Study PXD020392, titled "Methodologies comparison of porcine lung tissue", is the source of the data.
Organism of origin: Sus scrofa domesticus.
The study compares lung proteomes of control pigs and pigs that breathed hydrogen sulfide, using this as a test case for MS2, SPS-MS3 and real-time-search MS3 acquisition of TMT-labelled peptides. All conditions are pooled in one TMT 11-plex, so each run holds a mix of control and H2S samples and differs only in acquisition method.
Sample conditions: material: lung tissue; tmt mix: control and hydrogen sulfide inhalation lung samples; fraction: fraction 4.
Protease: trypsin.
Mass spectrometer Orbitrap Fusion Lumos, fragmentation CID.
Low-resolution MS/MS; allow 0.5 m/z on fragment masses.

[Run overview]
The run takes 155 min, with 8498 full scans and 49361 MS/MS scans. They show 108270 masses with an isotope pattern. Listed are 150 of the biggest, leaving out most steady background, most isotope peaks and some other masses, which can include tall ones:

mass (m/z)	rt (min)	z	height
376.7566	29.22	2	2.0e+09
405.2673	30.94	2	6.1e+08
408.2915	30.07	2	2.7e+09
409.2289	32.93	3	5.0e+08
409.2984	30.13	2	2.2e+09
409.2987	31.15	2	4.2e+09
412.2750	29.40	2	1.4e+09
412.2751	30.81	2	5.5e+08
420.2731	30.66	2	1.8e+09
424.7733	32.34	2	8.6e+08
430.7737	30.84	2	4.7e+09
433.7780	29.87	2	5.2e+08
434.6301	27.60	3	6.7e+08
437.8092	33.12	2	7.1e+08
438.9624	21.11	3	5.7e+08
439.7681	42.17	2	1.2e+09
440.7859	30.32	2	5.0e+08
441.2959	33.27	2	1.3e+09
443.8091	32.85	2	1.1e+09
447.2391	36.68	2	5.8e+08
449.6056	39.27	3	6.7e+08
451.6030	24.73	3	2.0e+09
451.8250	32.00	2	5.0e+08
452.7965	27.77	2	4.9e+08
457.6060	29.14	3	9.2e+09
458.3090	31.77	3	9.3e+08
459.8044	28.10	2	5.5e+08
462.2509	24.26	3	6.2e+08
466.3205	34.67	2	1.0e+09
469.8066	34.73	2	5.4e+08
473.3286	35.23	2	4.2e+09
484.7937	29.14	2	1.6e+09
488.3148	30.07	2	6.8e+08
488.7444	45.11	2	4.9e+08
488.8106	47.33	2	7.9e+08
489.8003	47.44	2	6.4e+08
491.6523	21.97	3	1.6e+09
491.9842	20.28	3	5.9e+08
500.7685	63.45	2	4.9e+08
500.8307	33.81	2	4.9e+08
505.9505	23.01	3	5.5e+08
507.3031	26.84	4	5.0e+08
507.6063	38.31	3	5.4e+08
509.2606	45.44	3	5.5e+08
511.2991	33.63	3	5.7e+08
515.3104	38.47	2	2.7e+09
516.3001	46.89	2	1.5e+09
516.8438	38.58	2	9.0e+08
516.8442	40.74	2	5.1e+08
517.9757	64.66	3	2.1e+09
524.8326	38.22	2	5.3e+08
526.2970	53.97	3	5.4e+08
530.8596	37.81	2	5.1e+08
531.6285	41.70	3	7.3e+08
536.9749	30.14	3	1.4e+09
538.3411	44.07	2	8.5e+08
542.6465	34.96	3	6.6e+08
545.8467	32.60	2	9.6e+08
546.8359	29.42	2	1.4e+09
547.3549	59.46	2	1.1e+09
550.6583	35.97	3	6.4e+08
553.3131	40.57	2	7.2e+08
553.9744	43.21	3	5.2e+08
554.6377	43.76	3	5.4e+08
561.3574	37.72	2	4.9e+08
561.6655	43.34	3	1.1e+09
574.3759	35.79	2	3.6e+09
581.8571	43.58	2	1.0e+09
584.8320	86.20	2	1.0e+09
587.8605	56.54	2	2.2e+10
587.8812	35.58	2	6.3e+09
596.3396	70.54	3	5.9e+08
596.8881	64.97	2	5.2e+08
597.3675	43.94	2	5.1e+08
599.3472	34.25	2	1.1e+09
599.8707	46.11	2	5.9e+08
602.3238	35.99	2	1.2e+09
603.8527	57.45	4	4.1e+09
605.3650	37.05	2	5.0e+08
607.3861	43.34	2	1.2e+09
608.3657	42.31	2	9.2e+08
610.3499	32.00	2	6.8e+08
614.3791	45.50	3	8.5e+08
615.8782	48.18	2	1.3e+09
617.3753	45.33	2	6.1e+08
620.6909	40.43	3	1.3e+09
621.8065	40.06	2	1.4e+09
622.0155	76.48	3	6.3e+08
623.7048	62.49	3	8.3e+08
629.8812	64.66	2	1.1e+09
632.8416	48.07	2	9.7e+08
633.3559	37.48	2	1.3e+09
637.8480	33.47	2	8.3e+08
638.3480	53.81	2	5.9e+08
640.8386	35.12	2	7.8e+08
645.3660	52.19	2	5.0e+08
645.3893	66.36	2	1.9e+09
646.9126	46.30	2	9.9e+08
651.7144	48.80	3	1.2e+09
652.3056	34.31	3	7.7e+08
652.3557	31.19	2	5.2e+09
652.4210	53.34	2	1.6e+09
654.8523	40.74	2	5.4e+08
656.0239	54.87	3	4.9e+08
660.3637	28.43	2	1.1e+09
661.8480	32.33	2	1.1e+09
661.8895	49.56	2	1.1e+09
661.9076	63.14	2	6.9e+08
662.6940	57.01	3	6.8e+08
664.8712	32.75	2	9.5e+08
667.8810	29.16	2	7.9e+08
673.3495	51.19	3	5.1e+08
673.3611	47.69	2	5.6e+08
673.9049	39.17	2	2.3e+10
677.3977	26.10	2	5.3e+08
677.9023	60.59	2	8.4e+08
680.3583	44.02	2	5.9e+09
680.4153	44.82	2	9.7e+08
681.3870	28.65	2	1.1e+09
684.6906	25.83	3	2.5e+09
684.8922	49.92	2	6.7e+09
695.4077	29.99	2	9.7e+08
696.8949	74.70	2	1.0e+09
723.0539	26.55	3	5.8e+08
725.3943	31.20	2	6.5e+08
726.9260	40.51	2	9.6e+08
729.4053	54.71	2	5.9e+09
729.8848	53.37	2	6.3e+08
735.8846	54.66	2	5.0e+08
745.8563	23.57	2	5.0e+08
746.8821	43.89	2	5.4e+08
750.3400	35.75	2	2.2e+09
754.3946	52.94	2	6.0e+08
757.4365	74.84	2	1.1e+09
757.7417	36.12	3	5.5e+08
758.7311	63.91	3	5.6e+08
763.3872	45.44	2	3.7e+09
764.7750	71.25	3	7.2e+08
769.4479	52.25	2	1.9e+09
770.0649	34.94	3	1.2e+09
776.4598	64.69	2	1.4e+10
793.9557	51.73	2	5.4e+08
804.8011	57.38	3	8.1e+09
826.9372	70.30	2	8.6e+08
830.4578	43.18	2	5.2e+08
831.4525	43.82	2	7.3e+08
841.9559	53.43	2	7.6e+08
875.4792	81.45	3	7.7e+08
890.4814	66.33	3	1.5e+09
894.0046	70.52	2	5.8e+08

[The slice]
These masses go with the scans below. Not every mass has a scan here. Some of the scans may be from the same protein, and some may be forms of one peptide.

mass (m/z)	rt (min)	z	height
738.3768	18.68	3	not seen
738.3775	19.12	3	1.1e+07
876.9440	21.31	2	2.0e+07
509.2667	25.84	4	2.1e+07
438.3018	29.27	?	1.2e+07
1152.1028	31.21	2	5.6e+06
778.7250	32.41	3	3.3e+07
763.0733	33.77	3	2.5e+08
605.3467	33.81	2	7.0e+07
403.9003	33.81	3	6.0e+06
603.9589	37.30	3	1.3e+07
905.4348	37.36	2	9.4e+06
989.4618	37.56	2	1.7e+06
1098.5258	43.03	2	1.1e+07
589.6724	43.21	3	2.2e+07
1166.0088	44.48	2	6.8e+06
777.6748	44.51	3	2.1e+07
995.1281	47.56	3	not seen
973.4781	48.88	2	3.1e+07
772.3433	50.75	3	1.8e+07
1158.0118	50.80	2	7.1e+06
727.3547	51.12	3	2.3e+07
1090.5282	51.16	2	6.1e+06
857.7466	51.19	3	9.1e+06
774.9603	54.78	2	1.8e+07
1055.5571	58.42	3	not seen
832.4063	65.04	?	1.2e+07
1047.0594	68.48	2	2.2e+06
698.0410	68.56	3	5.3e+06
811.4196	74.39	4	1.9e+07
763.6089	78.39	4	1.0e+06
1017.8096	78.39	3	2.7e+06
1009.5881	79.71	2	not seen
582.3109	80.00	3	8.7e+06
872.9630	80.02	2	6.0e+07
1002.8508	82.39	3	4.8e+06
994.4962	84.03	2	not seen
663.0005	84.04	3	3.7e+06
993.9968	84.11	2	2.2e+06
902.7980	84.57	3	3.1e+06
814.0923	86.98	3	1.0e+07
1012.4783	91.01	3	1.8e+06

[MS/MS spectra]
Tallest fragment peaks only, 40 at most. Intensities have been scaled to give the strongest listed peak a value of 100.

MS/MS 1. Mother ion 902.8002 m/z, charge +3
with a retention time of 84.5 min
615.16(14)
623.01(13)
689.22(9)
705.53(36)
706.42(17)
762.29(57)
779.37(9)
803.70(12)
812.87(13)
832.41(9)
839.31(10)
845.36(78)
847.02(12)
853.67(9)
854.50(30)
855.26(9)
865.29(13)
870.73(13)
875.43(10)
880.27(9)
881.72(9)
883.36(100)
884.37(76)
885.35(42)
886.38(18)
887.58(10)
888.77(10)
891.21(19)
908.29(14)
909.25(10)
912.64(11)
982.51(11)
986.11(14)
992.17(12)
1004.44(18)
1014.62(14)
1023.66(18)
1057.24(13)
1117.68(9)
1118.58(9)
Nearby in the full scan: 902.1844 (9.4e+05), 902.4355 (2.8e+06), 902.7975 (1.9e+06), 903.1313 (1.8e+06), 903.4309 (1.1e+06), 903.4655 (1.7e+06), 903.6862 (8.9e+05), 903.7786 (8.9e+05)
Top hit: [TMT6plex]-GFEESEPLSGFLTTVPDGPTQLR
Estimated confidence: about even, 60%
Could also be: none found
Labelled peaks: 883.36: y8, 982.51: y9, 779.37: b5, 908.29: b6, 705.53: b11^2, 762.29: b12^2, 912.64: b15^2, 909.25: b6 M+1

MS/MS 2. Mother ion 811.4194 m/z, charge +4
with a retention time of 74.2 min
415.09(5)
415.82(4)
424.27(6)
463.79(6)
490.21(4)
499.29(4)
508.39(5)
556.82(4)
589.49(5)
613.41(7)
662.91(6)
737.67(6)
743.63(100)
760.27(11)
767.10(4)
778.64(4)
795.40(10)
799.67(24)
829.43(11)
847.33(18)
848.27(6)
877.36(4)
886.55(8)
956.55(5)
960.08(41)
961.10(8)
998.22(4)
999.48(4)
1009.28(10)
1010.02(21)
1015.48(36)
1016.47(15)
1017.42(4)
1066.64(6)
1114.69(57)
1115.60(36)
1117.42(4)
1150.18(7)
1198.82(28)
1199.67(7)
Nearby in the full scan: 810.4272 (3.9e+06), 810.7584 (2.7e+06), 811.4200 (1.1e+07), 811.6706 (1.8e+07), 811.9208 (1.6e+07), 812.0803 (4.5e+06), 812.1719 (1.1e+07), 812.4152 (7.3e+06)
Top hit: [TMT6plex]-IFVGNSPAPIVFENTDLHSYVVMNHGR
Estimated confidence: highly likely, 90%
Could also be: none found
Labelled peaks: 886.55: y15^2, 960.08: y16^2, 1009.28: y17^2, 1114.69: y19^2, 743.63: y19^3, 1150.18: y20^2, 767.10: y20^3, 1198.82: y21^2, 799.67: y21^3, 490.21: b2, 760.27: b5, 847.33: b6, 1015.48: b8, 795.40: y7-17, 829.43: b6-18, 848.27: b6 M+1, 1016.47: b8 M+1

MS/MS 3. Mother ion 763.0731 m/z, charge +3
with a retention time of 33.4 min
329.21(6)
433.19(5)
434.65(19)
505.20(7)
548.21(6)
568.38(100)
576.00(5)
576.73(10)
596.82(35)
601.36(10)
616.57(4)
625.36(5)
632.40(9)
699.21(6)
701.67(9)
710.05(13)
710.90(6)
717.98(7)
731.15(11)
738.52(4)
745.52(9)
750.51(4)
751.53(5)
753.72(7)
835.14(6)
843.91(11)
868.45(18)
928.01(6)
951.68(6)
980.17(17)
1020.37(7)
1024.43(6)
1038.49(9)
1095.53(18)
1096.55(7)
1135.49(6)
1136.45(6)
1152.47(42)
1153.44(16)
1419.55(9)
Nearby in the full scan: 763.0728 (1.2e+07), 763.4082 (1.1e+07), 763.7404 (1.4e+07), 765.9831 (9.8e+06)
Top hit: [TMT6plex]-VGP[Oxidation]P[Oxidation]GPSGNAGPP[Oxidation]GPP[Oxidation]GPAGK[TMT6plex]
Estimated confidence: about even, 55%
Could also be: [TMT6plex]-VGPP[Oxidation]GP[Oxidation]SGNAGPP[Oxidation]GPP[Oxidation]GPAGK[TMT6plex] - less likely, 10%; [TMT6plex]-VGP[Oxidation]P[Oxidation]GPSGNAGPP[Oxidation]GP[Oxidation]PGPAGK[TMT6plex] - less likely, 5%
Labelled peaks (top candidate): 433.19: y2, 601.36: y4, 868.45: y7, 434.65: y7^2, 1038.49: y9, 568.38: y10^2, 596.82: y11^2, 632.40: y12^2, 717.98: y14^2, 951.68: y19^2, 980.17: y20^2, 329.21: b1, 1024.43: b9, 1095.53: b10, 548.21: b10^2, 1152.47: b11, 576.73: b11^2, 625.36: b12^2, 1419.55: b14, 710.05: b14^2, 843.91: b17^2, 928.01: b19^2, 1096.55: b10 M+1, 1153.44: b11 M+1

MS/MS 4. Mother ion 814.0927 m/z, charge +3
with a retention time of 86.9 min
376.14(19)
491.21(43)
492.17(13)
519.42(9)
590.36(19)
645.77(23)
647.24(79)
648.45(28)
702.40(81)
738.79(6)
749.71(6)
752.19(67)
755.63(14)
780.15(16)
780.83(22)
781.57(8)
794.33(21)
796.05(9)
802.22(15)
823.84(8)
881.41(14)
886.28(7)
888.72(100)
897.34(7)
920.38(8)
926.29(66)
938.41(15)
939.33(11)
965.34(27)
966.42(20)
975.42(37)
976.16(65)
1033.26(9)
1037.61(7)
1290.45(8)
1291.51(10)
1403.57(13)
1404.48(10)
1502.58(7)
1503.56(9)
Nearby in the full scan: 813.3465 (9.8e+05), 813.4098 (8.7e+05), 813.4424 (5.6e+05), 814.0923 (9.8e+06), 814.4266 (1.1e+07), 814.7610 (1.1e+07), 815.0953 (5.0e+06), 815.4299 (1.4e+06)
Top hit: [TMT6plex]-DLDGN[Deamidated]GYPDLIVGSFGVDK[TMT6plex]
Estimated confidence: highly likely, 90%
Could also be: none found
Labelled peaks: 376.14: y1, 491.21: y2, 590.36: y3, 647.24: y4, 794.33: y5, 881.41: y6, 938.41: y7, 1037.61: y8, 519.42: y8^2, 738.79: y12^2, 802.22: b6, 965.34: b7, 1290.45: b10, 645.77: b10^2, 1403.57: b11, 702.40: b11^2, 1502.58: b12, 752.19: b12^2, 780.83: b13^2, 823.84: b14^2, 926.29: b16^2, 975.42: b17^2, 1033.26: b18^2, 920.38: y7-18, 492.17: y2 M+1, 939.33: y7 M+1, 966.42: b7 M+1, 1404.48: b11 M+1

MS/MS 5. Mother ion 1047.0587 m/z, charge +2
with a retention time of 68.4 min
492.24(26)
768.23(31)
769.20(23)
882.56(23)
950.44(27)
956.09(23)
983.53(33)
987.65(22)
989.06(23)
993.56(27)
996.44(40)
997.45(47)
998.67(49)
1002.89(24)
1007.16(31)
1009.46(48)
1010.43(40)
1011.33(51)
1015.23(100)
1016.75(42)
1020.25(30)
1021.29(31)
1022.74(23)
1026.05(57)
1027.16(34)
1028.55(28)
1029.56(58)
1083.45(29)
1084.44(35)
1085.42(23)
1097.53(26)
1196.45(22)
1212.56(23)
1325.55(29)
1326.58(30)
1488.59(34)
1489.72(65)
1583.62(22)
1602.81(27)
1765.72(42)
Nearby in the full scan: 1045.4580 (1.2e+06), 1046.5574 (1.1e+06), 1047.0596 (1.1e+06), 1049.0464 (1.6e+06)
Top hit: [TMT6plex]-VYIYLQ[Deamidated]SPAGMEPAPAR
Estimated confidence: less likely, 35%
Could also be: [TMT6plex]-SSPGNEPQGLQGRQRPR - less likely, 15%; [TMT6plex]-VYIYLQSPAGMEPAPAR picked at isotope +1 - less likely, 10%
Labelled peaks (top candidate): 996.44: y10, 1083.45: y11, 1212.56: y12, 1325.55: y13, 1488.59: y14, 492.24: b2, 768.23: b4, 1097.53: b7, 1583.62: y15-18, 993.56: b6-17, 1326.58: y13 M+1

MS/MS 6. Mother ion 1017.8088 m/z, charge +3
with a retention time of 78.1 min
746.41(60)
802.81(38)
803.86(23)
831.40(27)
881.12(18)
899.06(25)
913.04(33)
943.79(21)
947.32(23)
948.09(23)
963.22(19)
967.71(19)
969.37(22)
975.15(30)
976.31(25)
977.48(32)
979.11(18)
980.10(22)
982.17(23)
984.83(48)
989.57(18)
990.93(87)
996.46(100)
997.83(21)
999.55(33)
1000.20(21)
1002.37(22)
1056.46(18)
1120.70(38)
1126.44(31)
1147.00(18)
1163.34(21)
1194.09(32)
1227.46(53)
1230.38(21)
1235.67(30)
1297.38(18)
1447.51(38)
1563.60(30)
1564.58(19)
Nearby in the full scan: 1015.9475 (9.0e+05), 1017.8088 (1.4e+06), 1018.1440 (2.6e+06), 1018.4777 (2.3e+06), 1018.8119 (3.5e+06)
Top hit: [TMT6plex]-LDWSHNFTNM[Oxidation]LGYTDAQFTELM[Oxidation]R
Estimated confidence: almost certain, 98%
Could also be: none found
Labelled peaks: 1126.44: y9, 1227.46: y10, 1447.51: y12, 1297.38: y21^2, 1230.38: b8, 746.41: b10^2, 802.81: b11^2, 831.40: b12^2, 913.04: b13^2, 963.22: b14^2, 1056.46: b16^2, 1120.70: b17^2, 1194.09: b18^2, 1235.67: b19-18^2

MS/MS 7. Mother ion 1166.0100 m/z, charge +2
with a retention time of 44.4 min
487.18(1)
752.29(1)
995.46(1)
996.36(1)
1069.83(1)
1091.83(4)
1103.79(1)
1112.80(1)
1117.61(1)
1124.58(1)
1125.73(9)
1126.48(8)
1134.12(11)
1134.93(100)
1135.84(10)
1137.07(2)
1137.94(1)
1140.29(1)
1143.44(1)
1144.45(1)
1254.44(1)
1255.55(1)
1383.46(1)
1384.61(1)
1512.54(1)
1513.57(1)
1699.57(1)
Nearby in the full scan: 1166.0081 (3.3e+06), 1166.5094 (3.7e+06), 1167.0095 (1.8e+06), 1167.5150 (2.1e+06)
Top hit: [TMT6plex]-QEM[Oxidation]GEEEEENETFELSR
Estimated confidence: highly likely, 90%
Could also be: none found
Labelled peaks: no assignments

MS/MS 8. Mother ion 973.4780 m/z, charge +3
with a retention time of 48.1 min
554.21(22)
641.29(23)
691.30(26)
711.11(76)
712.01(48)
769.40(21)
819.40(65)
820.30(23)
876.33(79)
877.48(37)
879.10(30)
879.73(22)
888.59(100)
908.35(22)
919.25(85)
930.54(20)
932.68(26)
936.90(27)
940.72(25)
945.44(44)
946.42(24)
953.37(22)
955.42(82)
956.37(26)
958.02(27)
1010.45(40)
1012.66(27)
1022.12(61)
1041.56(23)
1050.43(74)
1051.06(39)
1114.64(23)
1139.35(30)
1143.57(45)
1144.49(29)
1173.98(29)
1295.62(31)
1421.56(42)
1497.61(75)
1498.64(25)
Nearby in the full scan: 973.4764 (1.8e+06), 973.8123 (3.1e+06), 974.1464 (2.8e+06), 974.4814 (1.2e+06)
Top hit: [TMT6plex]-GFSGLQGPP[Oxidation]GPP[Oxidation]GSPGEQGPSGASGPAGPR
Estimated confidence: less likely, 35%
Could also be: none found
Labelled peaks: 554.21: y6, 641.29: y7, 769.40: y9, 953.37: y11, 1010.45: y12, 1421.56: y16, 711.11: y16^2, 888.59: y20^2, 1022.12: y23^2, 1050.43: y24^2, 1114.64: y25^2, 691.30: b5, 819.40: b6, 876.33: b7, 1143.57: b10, 1497.61: b14, 1139.35: b23^2, 1295.62: b27^2, 1041.56: y24-18^2, 1173.98: b24-18^2, 908.35: y21-17^2 or y21-18^2, 955.42: b18^2 or b8-18, 820.30: b6 M+1, 877.48: b7 M+1, 1144.49: b10 M+1, 1498.64: b14 M+1

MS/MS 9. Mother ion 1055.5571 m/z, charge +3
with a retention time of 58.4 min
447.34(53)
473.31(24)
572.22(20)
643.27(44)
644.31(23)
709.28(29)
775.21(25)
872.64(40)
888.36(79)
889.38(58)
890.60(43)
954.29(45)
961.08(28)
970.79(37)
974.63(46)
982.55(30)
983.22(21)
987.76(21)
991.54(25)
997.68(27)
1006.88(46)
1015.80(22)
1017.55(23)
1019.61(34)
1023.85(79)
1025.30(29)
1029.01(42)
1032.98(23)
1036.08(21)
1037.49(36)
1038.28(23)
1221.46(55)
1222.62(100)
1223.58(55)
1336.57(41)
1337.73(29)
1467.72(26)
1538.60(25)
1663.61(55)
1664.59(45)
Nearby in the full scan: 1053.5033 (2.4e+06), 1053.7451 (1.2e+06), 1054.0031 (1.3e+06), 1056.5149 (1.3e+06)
Top hit: [TMT6plex]-DRDGQPQVVPVEGSLREVTVSDLDPAR picked at isotope +1
Estimated confidence: about even, 60%
Could also be: none found
Labelled peaks: 970.79: y18^2, 473.31: a2, 872.64: y16^2 or y8

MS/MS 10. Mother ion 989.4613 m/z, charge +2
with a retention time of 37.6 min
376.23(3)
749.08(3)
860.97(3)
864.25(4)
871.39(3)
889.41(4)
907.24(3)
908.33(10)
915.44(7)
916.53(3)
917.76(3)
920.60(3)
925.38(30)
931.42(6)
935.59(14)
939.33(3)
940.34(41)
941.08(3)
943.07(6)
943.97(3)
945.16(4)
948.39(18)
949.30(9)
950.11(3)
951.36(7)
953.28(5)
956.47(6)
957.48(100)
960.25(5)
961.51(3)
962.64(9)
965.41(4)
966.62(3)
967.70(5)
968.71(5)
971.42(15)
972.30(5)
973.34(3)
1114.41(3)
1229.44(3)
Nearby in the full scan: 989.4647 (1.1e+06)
Top hit: [TMT6plex]-SM[Oxidation]AVDDDSPEM[Oxidation]YK[TMT6plex]
Estimated confidence: highly likely, 90%
Could also be: none found
Labelled peaks: 376.23: y1, 1114.41: y7, 1229.44: y8, 864.25: b6, 961.51: b7-18

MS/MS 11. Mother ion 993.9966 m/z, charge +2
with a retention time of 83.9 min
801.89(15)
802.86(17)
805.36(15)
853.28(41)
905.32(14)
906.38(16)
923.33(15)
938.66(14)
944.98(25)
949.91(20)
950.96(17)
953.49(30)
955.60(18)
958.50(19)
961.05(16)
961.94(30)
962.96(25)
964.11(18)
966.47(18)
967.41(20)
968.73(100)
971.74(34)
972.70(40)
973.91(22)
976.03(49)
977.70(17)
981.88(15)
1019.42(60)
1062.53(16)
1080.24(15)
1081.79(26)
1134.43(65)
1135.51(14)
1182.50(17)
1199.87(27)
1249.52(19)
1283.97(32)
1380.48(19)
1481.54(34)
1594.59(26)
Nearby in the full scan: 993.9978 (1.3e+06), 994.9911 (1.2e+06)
Top hit: [TMT6plex]-YLTMDDLTTALEESR
Estimated confidence: almost certain, 99%
Could also be: none found
Labelled peaks: 805.36: y7, 906.38: y8, 1019.42: y9, 1134.43: y10, 1249.52: y11, 1380.48: y12, 1481.54: y13, 1594.59: y14, 853.28: b5, 1182.50: b8, 1135.51: y10 M+1

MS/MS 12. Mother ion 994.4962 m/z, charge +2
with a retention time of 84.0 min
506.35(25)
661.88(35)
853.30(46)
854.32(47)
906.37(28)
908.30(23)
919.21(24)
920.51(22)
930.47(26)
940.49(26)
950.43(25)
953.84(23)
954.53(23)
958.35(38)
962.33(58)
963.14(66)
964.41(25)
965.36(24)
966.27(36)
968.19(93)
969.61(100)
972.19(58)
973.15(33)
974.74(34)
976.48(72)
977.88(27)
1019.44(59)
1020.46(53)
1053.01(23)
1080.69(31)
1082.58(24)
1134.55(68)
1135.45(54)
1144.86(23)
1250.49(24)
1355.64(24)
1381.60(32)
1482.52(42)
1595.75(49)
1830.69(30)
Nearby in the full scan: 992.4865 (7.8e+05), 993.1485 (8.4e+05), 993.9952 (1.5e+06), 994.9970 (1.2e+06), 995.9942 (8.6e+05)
Top hit: [TMT6plex]-YLTMDDLTTALEESR picked at isotope +1
Estimated confidence: about even, 50%
Could also be: none found
Labelled peaks: 906.37: y8, 1019.44: y9, 1134.55: y10, 506.35: b2, 853.30: b5, 968.19: b6, 950.43: b6-18, 940.49: a6, 1135.45: y10 M+1

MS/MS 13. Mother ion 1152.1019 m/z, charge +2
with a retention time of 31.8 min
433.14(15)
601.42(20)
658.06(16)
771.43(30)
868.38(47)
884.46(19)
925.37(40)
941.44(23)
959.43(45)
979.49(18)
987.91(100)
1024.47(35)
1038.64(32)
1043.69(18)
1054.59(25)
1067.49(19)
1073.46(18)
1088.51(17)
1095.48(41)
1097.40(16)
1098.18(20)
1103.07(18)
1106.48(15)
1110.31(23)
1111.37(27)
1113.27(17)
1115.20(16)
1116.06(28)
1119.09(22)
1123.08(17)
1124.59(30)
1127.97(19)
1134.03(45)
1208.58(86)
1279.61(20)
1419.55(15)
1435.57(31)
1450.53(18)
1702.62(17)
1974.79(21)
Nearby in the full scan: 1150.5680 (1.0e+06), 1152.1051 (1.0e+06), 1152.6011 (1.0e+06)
Top hit: [TMT6plex]-VGPP[Oxidation]GP[Oxidation]SGNAGPP[Oxidation]GP[Oxidation]P[Oxidation]GPAGK[TMT6plex]
Estimated confidence: less likely, 25%
Could also be: [TMT6plex]-VGP[Oxidation]P[Oxidation]GPSGNAGPP[Oxidation]GP[Oxidation]P[Oxidation]GPAGK[TMT6plex] - less likely, 25%; [TMT6plex]-VGPP[Oxidation]GP[Oxidation]SGNAGP[Oxidation]P[Oxidation]GPP[Oxidation]GPAGK[TMT6plex] - less likely, 10%; [TMT6plex]-VGP[Oxidation]P[Oxidation]GPSGNAGP[Oxidation]P[Oxidation]GPP[Oxidation]GPAGK[TMT6plex] - less likely, 10%
Labelled peaks (top candidate): 433.14: y2, 601.42: y4, 771.43: y6, 884.46: y7, 941.44: y8, 1054.59: y9, 1208.58: y11, 1279.61: y12, 959.43: y19^2, 1974.79: y20, 987.91: y20^2, 1024.47: b9, 1095.48: b10, 1419.55: b14, 1067.49: a10

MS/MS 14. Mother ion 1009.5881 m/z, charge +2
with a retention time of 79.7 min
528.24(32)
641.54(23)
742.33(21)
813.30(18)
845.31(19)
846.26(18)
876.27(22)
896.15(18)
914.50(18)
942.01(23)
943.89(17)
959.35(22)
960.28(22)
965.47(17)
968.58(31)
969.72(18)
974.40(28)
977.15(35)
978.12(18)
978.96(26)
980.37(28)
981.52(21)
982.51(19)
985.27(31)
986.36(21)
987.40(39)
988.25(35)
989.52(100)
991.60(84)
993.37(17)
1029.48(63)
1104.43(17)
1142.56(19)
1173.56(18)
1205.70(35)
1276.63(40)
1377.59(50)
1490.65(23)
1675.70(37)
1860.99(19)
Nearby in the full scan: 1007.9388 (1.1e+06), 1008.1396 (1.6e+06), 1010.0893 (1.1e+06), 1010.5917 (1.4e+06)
Top hit: [TMT6plex]-LGQLTATDITSSSLLLR
Estimated confidence: almost certain, 99%
Could also be: none found
Labelled peaks: 876.27: y8, 989.52: y9, 1104.43: y10, 1205.70: y11, 1276.63: y12, 1377.59: y13, 1490.65: y14, 1675.70: y16, 528.24: b3, 641.54: b4, 742.33: b5, 813.30: b6, 914.50: b7, 1029.48: b8, 1142.56: b9

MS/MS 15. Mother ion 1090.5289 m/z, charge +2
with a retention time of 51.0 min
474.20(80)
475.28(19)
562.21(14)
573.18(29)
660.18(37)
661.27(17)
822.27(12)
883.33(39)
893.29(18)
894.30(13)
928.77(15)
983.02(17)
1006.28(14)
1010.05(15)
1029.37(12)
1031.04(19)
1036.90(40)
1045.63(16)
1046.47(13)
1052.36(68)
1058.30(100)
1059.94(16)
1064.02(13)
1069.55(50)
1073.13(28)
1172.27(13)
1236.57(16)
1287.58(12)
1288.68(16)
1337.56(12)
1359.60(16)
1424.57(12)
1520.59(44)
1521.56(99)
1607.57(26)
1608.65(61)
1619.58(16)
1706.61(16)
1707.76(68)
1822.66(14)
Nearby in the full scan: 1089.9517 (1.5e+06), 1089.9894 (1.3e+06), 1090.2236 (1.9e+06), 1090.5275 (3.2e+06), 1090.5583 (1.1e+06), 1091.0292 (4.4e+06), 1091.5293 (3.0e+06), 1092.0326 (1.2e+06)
Top hit: [TMT6plex]-EDVSPSTTQLAMEC[Carbamidomethyl]VQR
Estimated confidence: almost certain, 99%
Could also be: none found
Labelled peaks: 562.21: y4, 822.27: y6, 893.29: y7, 1006.28: y8, 1520.59: y13, 1607.57: y14, 1706.61: y15, 474.20: b2, 573.18: b3, 660.18: b4, 1287.58: b10, 475.28: b2 M+1, 661.27: b4 M+1, 894.30: y7 M+1

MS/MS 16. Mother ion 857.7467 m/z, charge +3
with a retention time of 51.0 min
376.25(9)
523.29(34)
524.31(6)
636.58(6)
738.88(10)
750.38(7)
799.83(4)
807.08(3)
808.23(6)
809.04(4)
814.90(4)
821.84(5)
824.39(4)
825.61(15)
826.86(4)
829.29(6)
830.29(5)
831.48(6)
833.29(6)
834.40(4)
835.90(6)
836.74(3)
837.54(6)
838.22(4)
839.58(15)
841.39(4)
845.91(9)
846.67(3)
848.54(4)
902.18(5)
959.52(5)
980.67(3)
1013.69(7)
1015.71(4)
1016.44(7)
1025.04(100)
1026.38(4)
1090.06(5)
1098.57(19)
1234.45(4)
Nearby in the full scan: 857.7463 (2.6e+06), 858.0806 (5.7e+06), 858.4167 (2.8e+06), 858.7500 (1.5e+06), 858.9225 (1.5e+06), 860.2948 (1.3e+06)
Top hit: [TMT6plex]-QM[Oxidation]VNEEEENQDTENIFK[TMT6plex]
Estimated confidence: highly likely, 90%
Could also be: none found
Labelled peaks: 376.25: y1, 523.29: y2, 636.58: y3, 750.38: y4, 980.67: y6, 1234.45: b8, 738.88: b10^2, 1025.04: b15^2, 829.29: b5-18, 1098.57: b16^2 or y16-18^2, 524.31: y2 M+1

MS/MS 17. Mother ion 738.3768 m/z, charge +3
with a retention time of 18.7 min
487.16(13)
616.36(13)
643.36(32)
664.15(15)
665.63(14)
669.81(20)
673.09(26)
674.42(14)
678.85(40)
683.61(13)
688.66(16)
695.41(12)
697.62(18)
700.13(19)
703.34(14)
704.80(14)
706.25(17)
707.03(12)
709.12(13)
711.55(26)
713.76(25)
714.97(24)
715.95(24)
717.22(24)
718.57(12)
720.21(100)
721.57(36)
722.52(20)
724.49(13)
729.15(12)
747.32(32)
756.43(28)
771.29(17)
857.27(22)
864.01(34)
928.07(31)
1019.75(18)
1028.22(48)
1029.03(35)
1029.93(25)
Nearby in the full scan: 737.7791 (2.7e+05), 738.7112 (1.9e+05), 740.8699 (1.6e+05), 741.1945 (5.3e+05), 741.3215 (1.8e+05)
Top hit: unassigned

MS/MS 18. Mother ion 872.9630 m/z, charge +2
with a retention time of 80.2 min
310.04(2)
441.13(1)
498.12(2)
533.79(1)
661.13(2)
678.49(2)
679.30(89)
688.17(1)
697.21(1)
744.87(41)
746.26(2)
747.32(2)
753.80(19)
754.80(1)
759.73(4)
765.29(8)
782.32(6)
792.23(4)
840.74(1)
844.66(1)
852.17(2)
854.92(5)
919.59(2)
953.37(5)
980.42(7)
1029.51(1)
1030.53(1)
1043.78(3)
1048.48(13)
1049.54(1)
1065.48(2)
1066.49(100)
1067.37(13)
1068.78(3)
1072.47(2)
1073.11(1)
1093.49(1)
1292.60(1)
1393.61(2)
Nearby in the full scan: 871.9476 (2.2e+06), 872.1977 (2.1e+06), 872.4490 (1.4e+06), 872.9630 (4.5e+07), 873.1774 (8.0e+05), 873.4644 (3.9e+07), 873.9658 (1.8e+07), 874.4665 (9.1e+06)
Top hit: [TMT6plex]-SYTAISTIPETIGY
Estimated confidence: almost certain, 99%
Could also be: none found
Labelled peaks: 679.30: y6, 792.23: y7, 980.42: y9, 765.29: b5, 953.37: b7, 1066.49: b8, 1292.60: b10, 1393.61: b11, 661.13: y6-18, 1048.48: b8-18, 1049.54: b8-18 M+1, 1067.37: b8 M+1

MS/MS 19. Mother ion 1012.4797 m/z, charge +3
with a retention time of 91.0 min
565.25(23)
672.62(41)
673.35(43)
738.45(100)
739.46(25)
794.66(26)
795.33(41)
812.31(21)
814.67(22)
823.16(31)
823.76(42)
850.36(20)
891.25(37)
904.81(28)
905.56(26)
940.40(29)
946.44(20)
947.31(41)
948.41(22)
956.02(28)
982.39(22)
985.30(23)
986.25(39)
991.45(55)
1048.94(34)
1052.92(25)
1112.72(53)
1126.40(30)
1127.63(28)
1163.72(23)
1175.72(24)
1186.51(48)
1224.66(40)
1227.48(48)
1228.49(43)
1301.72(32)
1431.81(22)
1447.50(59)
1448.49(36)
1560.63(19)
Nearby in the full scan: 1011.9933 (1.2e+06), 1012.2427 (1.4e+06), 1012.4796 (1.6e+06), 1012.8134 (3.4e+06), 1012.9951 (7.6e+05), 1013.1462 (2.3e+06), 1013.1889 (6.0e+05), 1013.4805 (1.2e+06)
Against scan 6, the neutral mass is about 15.99 Da lighter. Shared peaks include that scan's y9, y10 and y12. Shifted by that mass, divided by the ion's charge: that scan's b10^2 to 738.45, b11^2 to 794.66, b12^2 to 823.76, b13^2 to 904.81, b16^2 to 1048.94.
Top hit: [TMT6plex]-LDWSHNFTNMLGYTDAQFTELM[Oxidation]R
Estimated confidence: almost certain, 99%
Could also be: none found
Labelled peaks: 812.31: y6, 940.40: y7, 1126.40: y9, 1227.48: y10, 1447.50: y12, 1560.63: y13, 982.39: b6, 565.25: b7^2, 672.62: b9^2, 738.45: b10^2, 794.66: b11^2, 823.76: b12^2, 904.81: b13^2, 1048.94: b16^2, 1112.72: b17^2, 1186.51: b18^2, 850.36: b5-18, 946.44: b14-18^2, 814.67: b12-18^2 or b12-17^2, 1228.49: y10 M+1, 1448.49: y12 M+1

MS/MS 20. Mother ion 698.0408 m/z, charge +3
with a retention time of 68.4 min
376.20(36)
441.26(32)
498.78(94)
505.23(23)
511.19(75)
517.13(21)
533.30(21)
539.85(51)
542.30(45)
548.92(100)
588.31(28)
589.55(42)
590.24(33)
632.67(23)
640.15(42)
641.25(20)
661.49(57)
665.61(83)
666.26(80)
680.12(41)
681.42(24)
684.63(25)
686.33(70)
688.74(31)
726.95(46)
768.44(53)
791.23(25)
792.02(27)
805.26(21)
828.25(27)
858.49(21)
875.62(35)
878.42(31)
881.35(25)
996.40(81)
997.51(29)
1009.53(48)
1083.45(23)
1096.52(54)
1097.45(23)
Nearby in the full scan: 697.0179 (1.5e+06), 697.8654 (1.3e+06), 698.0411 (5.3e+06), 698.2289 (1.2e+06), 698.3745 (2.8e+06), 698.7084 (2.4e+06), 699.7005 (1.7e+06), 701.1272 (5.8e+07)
Top hit: [TMT6plex]-VYIYLQSPAGMEPAPAR
Estimated confidence: highly likely, 90%
Could also be: none found
Labelled peaks: 511.19: y5, 640.15: y6, 828.25: y8, 996.40: y10, 498.78: y10^2, 1083.45: y11, 542.30: y11^2, 768.44: b4, 1009.53: b6, 505.23: b6^2, 1096.52: b7, 632.67: b9^2, 661.49: b10^2, 726.95: b11^2, 791.23: b12^2, 875.62: b14^2, 533.30: y11-18^2, 588.31: b8-18^2 or b3-17, 881.35: b5 or y9-18, 641.25: y6 M+1, 997.51: y10 M+1, 1097.45: b7 M+1

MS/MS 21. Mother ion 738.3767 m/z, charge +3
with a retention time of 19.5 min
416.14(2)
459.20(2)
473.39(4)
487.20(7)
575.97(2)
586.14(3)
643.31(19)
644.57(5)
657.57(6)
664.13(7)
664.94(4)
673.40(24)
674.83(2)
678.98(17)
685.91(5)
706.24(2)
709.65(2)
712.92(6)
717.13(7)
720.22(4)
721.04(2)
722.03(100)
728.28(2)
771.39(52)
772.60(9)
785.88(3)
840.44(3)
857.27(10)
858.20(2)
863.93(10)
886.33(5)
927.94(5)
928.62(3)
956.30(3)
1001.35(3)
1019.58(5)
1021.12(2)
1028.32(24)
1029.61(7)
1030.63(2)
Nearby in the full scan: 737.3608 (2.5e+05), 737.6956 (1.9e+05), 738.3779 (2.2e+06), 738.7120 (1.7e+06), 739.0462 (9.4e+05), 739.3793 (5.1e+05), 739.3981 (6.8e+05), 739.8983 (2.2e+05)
Top hit: [TMT6plex]-EGAP[Oxidation]GAEGSP[Oxidation]GRDGAP[Oxidation]GPK[TMT6plex]
Estimated confidence: more likely than not, 70%
Could also be: none found
Labelled peaks: 473.39: y2, 643.31: y4, 771.39: y6, 678.98: y12^2, 863.93: y16^2, 927.94: y18^2, 416.14: b2, 487.20: b3, 728.28: b6, 857.27: b7, 1001.35: b9, 722.03: b13^2, 785.88: b15^2, 459.20: a3, 858.20: b7 M+1

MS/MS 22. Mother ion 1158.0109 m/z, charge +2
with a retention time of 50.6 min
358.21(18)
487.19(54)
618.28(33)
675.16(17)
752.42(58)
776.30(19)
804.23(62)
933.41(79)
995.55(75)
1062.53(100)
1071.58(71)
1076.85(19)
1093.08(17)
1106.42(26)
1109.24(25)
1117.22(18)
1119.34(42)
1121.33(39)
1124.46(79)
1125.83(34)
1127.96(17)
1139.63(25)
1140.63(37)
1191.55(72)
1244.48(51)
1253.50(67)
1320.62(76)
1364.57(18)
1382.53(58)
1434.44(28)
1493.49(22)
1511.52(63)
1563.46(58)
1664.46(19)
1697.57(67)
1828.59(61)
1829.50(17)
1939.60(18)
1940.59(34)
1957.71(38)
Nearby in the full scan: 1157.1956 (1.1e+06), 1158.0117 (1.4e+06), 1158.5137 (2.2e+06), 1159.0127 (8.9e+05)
Top hit: [TMT6plex]-QEMGEEEEENETFELSR
Estimated confidence: almost certain, 99%
Could also be: none found
Labelled peaks: 752.42: y6, 995.55: y8, 1124.46: y9, 1253.50: y10, 1382.53: y11, 1511.52: y12, 1697.57: y14, 1828.59: y15, 1957.71: y16, 358.21: b1, 487.19: b2, 618.28: b3, 675.16: b4, 804.23: b5, 933.41: b6, 1062.53: b7, 1191.55: b8, 1320.62: b9, 1434.44: b10, 1563.46: b11, 1664.46: b12, 1940.59: b14, 1106.42: y9-18, 1364.57: y11-18, 1493.49: y12-18, 1939.60: y16-18, 776.30: a5, 1829.50: y15 M+1

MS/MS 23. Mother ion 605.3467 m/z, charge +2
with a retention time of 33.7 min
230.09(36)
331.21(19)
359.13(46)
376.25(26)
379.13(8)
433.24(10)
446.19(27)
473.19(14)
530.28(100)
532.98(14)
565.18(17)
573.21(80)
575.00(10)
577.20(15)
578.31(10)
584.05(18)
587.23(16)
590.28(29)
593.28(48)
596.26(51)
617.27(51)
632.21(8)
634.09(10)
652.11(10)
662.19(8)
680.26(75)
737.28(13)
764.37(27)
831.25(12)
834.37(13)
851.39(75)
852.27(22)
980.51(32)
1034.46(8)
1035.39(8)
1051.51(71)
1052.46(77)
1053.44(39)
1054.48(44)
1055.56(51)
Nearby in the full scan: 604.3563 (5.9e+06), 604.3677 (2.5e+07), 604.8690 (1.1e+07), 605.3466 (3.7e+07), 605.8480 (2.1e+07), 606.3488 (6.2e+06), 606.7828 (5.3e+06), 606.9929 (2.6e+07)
Top hit: [TMT6plex]-ESFSPGK[TMT6plex]
Estimated confidence: almost certain, 99%
Could also be: none found
Labelled peaks: 376.25: y1, 433.24: y2, 530.28: y3, 617.27: y4, 764.37: y5, 851.39: y6, 359.13: b1, 446.19: b2, 593.28: b3, 680.26: b4, 834.37: b6, 662.19: b4-18, 331.21: a1, 565.18: a3, 596.26: precursor-18^2, 852.27: y6 M+1

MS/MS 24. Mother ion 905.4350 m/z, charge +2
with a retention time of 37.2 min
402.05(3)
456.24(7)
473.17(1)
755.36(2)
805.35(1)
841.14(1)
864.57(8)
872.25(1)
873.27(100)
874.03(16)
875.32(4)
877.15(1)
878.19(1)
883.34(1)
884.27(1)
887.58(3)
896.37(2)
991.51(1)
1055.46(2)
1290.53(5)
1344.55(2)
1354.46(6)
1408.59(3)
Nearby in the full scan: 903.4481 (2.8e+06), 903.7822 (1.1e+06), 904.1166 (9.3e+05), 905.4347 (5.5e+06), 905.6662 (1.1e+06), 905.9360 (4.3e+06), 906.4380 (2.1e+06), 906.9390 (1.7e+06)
Top hit: [TMT6plex]-GDAGTYNM[Oxidation]PSDLAPR
Estimated confidence: highly likely, 90%
Could also be: none found
Labelled peaks: 456.24: y4, 755.36: y7, 1408.59: y13, 402.05: b2, 473.17: b3, 1055.46: b8, 1354.46: b11

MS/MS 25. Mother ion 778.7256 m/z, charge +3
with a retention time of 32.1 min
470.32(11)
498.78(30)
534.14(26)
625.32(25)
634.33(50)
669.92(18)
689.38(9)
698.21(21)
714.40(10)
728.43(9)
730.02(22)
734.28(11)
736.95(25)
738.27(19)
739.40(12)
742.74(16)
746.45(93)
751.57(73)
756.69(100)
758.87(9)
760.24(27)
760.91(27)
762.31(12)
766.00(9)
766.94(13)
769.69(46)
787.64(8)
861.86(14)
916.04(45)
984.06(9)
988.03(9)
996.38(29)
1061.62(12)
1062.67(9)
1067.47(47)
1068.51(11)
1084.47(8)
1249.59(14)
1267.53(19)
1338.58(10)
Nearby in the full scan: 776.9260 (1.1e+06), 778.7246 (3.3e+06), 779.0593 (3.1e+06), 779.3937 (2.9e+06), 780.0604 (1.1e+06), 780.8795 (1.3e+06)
Top hit: [TMT6plex]-GSPGADGPAGAP[Oxidation]GTP[Oxidation]GPQGIAGQR
Estimated confidence: less likely, 30%
Could also be: [TMT6plex]-GSPGADGPAGAP[Oxidation]GTPGP[Oxidation]QGIAGQR - less likely, 5%
Labelled peaks (top candidate): 1267.53: y13, 634.33: y13^2, 698.21: y15^2, 734.28: y16^2, 714.40: b6, 470.32: b9^2, 1067.47: b11, 988.03: b21^2, 625.32: y13-18^2, 689.38: y15-18^2, 498.78: y10^2 or b10^2, 669.92: y14^2 or b14^2, 996.38: y10 or b10, 1338.58: y14 or b14, 1068.51: b11 M+1

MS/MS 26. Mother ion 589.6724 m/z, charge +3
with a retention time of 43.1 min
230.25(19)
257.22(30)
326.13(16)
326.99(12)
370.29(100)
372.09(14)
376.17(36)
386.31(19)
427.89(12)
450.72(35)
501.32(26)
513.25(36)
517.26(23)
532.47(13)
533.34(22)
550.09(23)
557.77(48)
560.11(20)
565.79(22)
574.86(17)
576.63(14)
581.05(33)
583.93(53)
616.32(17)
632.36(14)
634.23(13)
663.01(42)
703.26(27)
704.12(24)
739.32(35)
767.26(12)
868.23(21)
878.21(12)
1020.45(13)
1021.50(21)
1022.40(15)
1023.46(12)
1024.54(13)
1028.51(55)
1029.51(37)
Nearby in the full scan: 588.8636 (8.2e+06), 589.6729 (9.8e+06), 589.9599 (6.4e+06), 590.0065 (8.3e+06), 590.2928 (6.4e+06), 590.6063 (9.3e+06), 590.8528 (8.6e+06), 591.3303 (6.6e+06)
Top hit: [TMT6plex]-SVTVSPLDPEHK[TMT6plex]
Estimated confidence: almost certain, 99%
Could also be: none found
Labelled peaks: 376.17: y1, 513.25: y2, 257.22: y2^2, 739.32: y4, 370.29: y4^2, 427.89: y5^2, 576.63: y8^2, 517.26: b3, 616.32: b4, 703.26: b5, 1028.51: b8, 583.93: precursor-18^3, 1029.51: b8 M+1

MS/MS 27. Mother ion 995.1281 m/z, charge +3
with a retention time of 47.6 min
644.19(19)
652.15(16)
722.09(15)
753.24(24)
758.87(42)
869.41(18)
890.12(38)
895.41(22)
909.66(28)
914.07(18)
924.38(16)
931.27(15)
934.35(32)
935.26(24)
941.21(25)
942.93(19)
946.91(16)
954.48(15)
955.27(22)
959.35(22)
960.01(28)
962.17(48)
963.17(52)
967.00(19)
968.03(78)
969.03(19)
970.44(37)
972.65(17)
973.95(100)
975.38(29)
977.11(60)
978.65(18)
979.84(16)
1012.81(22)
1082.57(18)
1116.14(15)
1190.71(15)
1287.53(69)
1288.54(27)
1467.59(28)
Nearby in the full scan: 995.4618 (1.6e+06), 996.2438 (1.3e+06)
Top hit: [TMT6plex]-EYTVM[Oxidation]EPEQDGTAPSNVHTYQWR
Estimated confidence: highly likely, 90%
Could also be: none found
Labelled peaks: 652.15: y4, 753.24: y5, 890.12: y6, 1190.71: y9, 1287.53: y10, 644.19: y10^2, 758.87: y13^2, 869.41: b5, 1467.59: b10, 941.21: b15^2, 1116.14: b18^2, 1288.54: y10 M+1

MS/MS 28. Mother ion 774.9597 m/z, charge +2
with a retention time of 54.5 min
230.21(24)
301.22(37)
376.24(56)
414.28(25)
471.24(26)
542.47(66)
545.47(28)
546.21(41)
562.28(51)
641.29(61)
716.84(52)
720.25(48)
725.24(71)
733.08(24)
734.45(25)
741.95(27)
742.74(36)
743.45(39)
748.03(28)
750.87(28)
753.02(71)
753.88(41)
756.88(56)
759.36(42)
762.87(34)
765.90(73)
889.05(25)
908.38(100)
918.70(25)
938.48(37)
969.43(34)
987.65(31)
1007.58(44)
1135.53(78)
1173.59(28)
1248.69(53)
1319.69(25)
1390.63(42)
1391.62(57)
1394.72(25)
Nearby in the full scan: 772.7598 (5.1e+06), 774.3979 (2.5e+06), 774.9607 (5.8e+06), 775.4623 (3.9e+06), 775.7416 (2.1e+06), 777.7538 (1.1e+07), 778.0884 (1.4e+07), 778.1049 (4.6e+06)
Top hit: [TMT6plex]-AIGAVSTSAWK[TMT6plex]
Estimated confidence: almost certain, 99%
Could also be: none found
Labelled peaks: 376.24: y1, 562.28: y2, 720.25: y4, 908.38: y6, 1007.58: y7, 1135.53: y9, 1248.69: y10, 301.22: b1, 414.28: b2, 471.24: b3, 542.47: b4, 641.29: b5, 987.65: b9, 1173.59: b10, 545.47: y2-17, 969.43: b9-18, 765.90: precursor-18^2

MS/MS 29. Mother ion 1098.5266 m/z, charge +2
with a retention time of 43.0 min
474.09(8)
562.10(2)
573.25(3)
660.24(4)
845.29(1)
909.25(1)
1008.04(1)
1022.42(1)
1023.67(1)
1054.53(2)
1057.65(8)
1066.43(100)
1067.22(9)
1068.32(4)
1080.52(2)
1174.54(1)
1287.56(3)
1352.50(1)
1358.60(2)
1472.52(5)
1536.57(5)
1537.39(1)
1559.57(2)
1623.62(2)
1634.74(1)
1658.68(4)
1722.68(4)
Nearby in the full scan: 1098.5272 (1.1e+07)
Against scan 15, the neutral mass is about 16.00 Da heavier. The peaks in common include that scan's b2, b3, b4, b10 and y4. Moved by the same mass: scan 15's y7 to 909.25, y13 to 1536.57, y14 to 1623.62, y15 to 1722.68.
Top hit: [TMT6plex]-EDVSPSTTQLAM[Oxidation]EC[Carbamidomethyl]VQR
Estimated confidence: almost certain, 99%
Could also be: none found
Labelled peaks: 562.10: y4, 909.25: y7, 1352.50: y11, 1536.57: y13, 1623.62: y14, 1722.68: y15, 474.09: b2, 573.25: b3, 660.24: b4, 1174.54: b9, 1287.56: b10, 1358.60: b11, 1634.74: b13, 1537.39: y13 M+1

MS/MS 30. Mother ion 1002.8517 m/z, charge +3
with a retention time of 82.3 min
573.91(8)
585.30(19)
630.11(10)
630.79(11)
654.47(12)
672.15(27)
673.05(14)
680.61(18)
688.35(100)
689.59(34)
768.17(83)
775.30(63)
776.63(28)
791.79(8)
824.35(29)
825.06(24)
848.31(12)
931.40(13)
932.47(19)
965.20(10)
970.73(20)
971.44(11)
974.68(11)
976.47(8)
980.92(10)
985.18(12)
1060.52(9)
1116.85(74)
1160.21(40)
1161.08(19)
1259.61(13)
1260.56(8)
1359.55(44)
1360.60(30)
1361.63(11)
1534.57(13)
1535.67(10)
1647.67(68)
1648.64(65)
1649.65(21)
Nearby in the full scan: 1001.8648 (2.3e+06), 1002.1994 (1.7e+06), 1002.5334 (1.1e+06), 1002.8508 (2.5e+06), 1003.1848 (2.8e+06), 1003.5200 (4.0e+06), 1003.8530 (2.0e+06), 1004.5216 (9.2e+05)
Top hit: [TMT6plex]-APGNVDAYEIQFIPTTEGVSPPFTAR
Estimated confidence: highly likely, 90%
Could also be: none found
Labelled peaks: 688.35: y6, 775.30: y7, 931.40: y9, 1060.52: y10, 1359.55: y13, 680.61: y13^2, 573.91: b9^2, 1259.61: b10, 1534.57: b12, 1647.67: b13, 824.35: b13^2, 1116.85: b19^2, 1160.21: b20^2, 965.20: b16-18^2, 1260.56: b10 M+1, 1360.60: y13 M+1, 1535.67: b12 M+1, 1648.64: b13 M+1

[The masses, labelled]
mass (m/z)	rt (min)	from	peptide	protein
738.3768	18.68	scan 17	unknown	-
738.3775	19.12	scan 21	[TMT6plex]-EGAP[Oxidation]GAEGSP[Oxidation]GRDGAP[Oxidation]GPK[TMT6plex] (uncertain)	COL1A1, if the peptide is right
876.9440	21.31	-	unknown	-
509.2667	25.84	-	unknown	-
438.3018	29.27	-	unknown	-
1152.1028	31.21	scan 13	[TMT6plex]-VGPP[Oxidation]GP[Oxidation]SGNAGPP[Oxidation]GP[Oxidation]P[Oxidation]GPAGK[TMT6plex] (only a guess)	COL1A1, if the peptide is right
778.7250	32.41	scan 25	[TMT6plex]-GSPGADGPAGAP[Oxidation]GTP[Oxidation]GPQGIAGQR (only a guess)	COL1A1, if the peptide is right
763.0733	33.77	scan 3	[TMT6plex]-VGP[Oxidation]P[Oxidation]GPSGNAGPP[Oxidation]GPP[Oxidation]GPAGK[TMT6plex] (uncertain)	COL1A1, if the peptide is right
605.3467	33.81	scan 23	[TMT6plex]-ESFSPGK[TMT6plex]	NEXN
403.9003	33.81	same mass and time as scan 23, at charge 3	[TMT6plex]-ESFSPGK[TMT6plex]	NEXN
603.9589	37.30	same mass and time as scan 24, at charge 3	[TMT6plex]-GDAGTYNM[Oxidation]PSDLAPR	Nidogen 1 (A0A8D1T0K6)
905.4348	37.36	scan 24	[TMT6plex]-GDAGTYNM[Oxidation]PSDLAPR	Nidogen 1 (A0A8D1T0K6)
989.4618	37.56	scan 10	[TMT6plex]-SM[Oxidation]AVDDDSPEM[Oxidation]YK[TMT6plex]	NEXN
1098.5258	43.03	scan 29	[TMT6plex]-EDVSPSTTQLAM[Oxidation]EC[Carbamidomethyl]VQR	Nidogen 1 (A0A8D1T0K6)
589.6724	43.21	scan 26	[TMT6plex]-SVTVSPLDPEHK[TMT6plex]	TNXB
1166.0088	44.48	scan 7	[TMT6plex]-QEM[Oxidation]GEEEEENETFELSR	NEXN
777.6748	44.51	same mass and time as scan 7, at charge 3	[TMT6plex]-QEM[Oxidation]GEEEEENETFELSR	NEXN
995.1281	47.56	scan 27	[TMT6plex]-EYTVM[Oxidation]EPEQDGTAPSNVHTYQWR	Nidogen 1 (A0A8D1T0K6)
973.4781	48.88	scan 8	[TMT6plex]-GFSGLQGPP[Oxidation]GPP[Oxidation]GSPGEQGPSGASGPAGPR (only a guess)	COL1A1, if the peptide is right
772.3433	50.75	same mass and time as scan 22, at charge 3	[TMT6plex]-QEMGEEEEENETFELSR	NEXN
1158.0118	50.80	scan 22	[TMT6plex]-QEMGEEEEENETFELSR	NEXN
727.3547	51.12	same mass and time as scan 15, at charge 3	[TMT6plex]-EDVSPSTTQLAMEC[Carbamidomethyl]VQR	Nidogen 1 (A0A8D1T0K6)
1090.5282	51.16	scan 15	[TMT6plex]-EDVSPSTTQLAMEC[Carbamidomethyl]VQR	Nidogen 1 (A0A8D1T0K6)
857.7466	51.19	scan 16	[TMT6plex]-QM[Oxidation]VNEEEENQDTENIFK[TMT6plex]	NEXN
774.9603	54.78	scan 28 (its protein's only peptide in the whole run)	[TMT6plex]-AIGAVSTSAWK[TMT6plex]	Peptidase M1 leukotriene A4 hydrolase/aminopeptidase C-terminal domain-containing protein (A0A8D0PTZ9) (rests on one peptide)
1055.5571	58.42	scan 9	[TMT6plex]-DRDGQPQVVPVEGSLREVTVSDLDPAR picked at isotope +1 (uncertain)	TNXB, if the peptide is right
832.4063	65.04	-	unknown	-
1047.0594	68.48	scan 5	[TMT6plex]-VYIYLQ[Deamidated]SPAGMEPAPAR (only a guess)	ITGA5, if the peptide is right
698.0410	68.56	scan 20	[TMT6plex]-VYIYLQSPAGMEPAPAR	ITGA5
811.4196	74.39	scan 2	[TMT6plex]-IFVGNSPAPIVFENTDLHSYVVMNHGR	Nidogen 1 (A0A8D1T0K6)
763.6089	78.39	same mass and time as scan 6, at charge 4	[TMT6plex]-LDWSHNFTNM[Oxidation]LGYTDAQFTELM[Oxidation]R	CS
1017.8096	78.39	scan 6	[TMT6plex]-LDWSHNFTNM[Oxidation]LGYTDAQFTELM[Oxidation]R	CS
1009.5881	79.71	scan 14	[TMT6plex]-LGQLTATDITSSSLLLR	TNXB
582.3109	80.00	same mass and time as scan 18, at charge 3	[TMT6plex]-SYTAISTIPETIGY	Nidogen 1 (A0A8D1T0K6)
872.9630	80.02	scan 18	[TMT6plex]-SYTAISTIPETIGY	Nidogen 1 (A0A8D1T0K6)
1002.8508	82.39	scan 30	[TMT6plex]-APGNVDAYEIQFIPTTEGVSPPFTAR	TNXB
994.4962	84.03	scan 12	[TMT6plex]-YLTMDDLTTALEESR picked at isotope +1 (uncertain)	BCAT1, if the peptide is right
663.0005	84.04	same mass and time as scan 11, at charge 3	[TMT6plex]-YLTMDDLTTALEESR	BCAT1
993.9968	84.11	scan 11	[TMT6plex]-YLTMDDLTTALEESR	BCAT1
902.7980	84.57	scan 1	[TMT6plex]-GFEESEPLSGFLTTVPDGPTQLR (uncertain)	TNXB, if the peptide is right
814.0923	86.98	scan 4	[TMT6plex]-DLDGN[Deamidated]GYPDLIVGSFGVDK[TMT6plex]	ITGA5
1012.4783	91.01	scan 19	[TMT6plex]-LDWSHNFTNMLGYTDAQFTELM[Oxidation]R	CS

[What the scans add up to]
- Scans 2, 15, 18, 24, 27 and 29: 5 peptides of Nidogen 1 (A0A8D1T0K6). These scans cover residues 124-140, 318-332, 439-479 and 585-607 of its 1268 residues.
- Scans 4 and 20: 2 peptides of Integrin, alpha 5 (Fibronectin receptor, alpha polypeptide) (ITGA5, A0A0B8RSQ9). These scans cover residues 44-60 and 144-162 of its 730 residues. Scan 5 may belong here too.
- Scans 7, 10, 16, 22 and 23: 4 peptides of Nexilin (NEXN, A0A4X1UPZ9). These scans cover residues 280-286, 327-343, 390-402 and 453-469 of its 716 residues.
- Scans 14, 26 and 30: 3 peptides of Tenascin XB (TNXB, K7GRK7). These scans cover residues 765-790, 1058-1074 and 1203-1214 of its 4277 residues. Scans 1 and 9 may belong here too.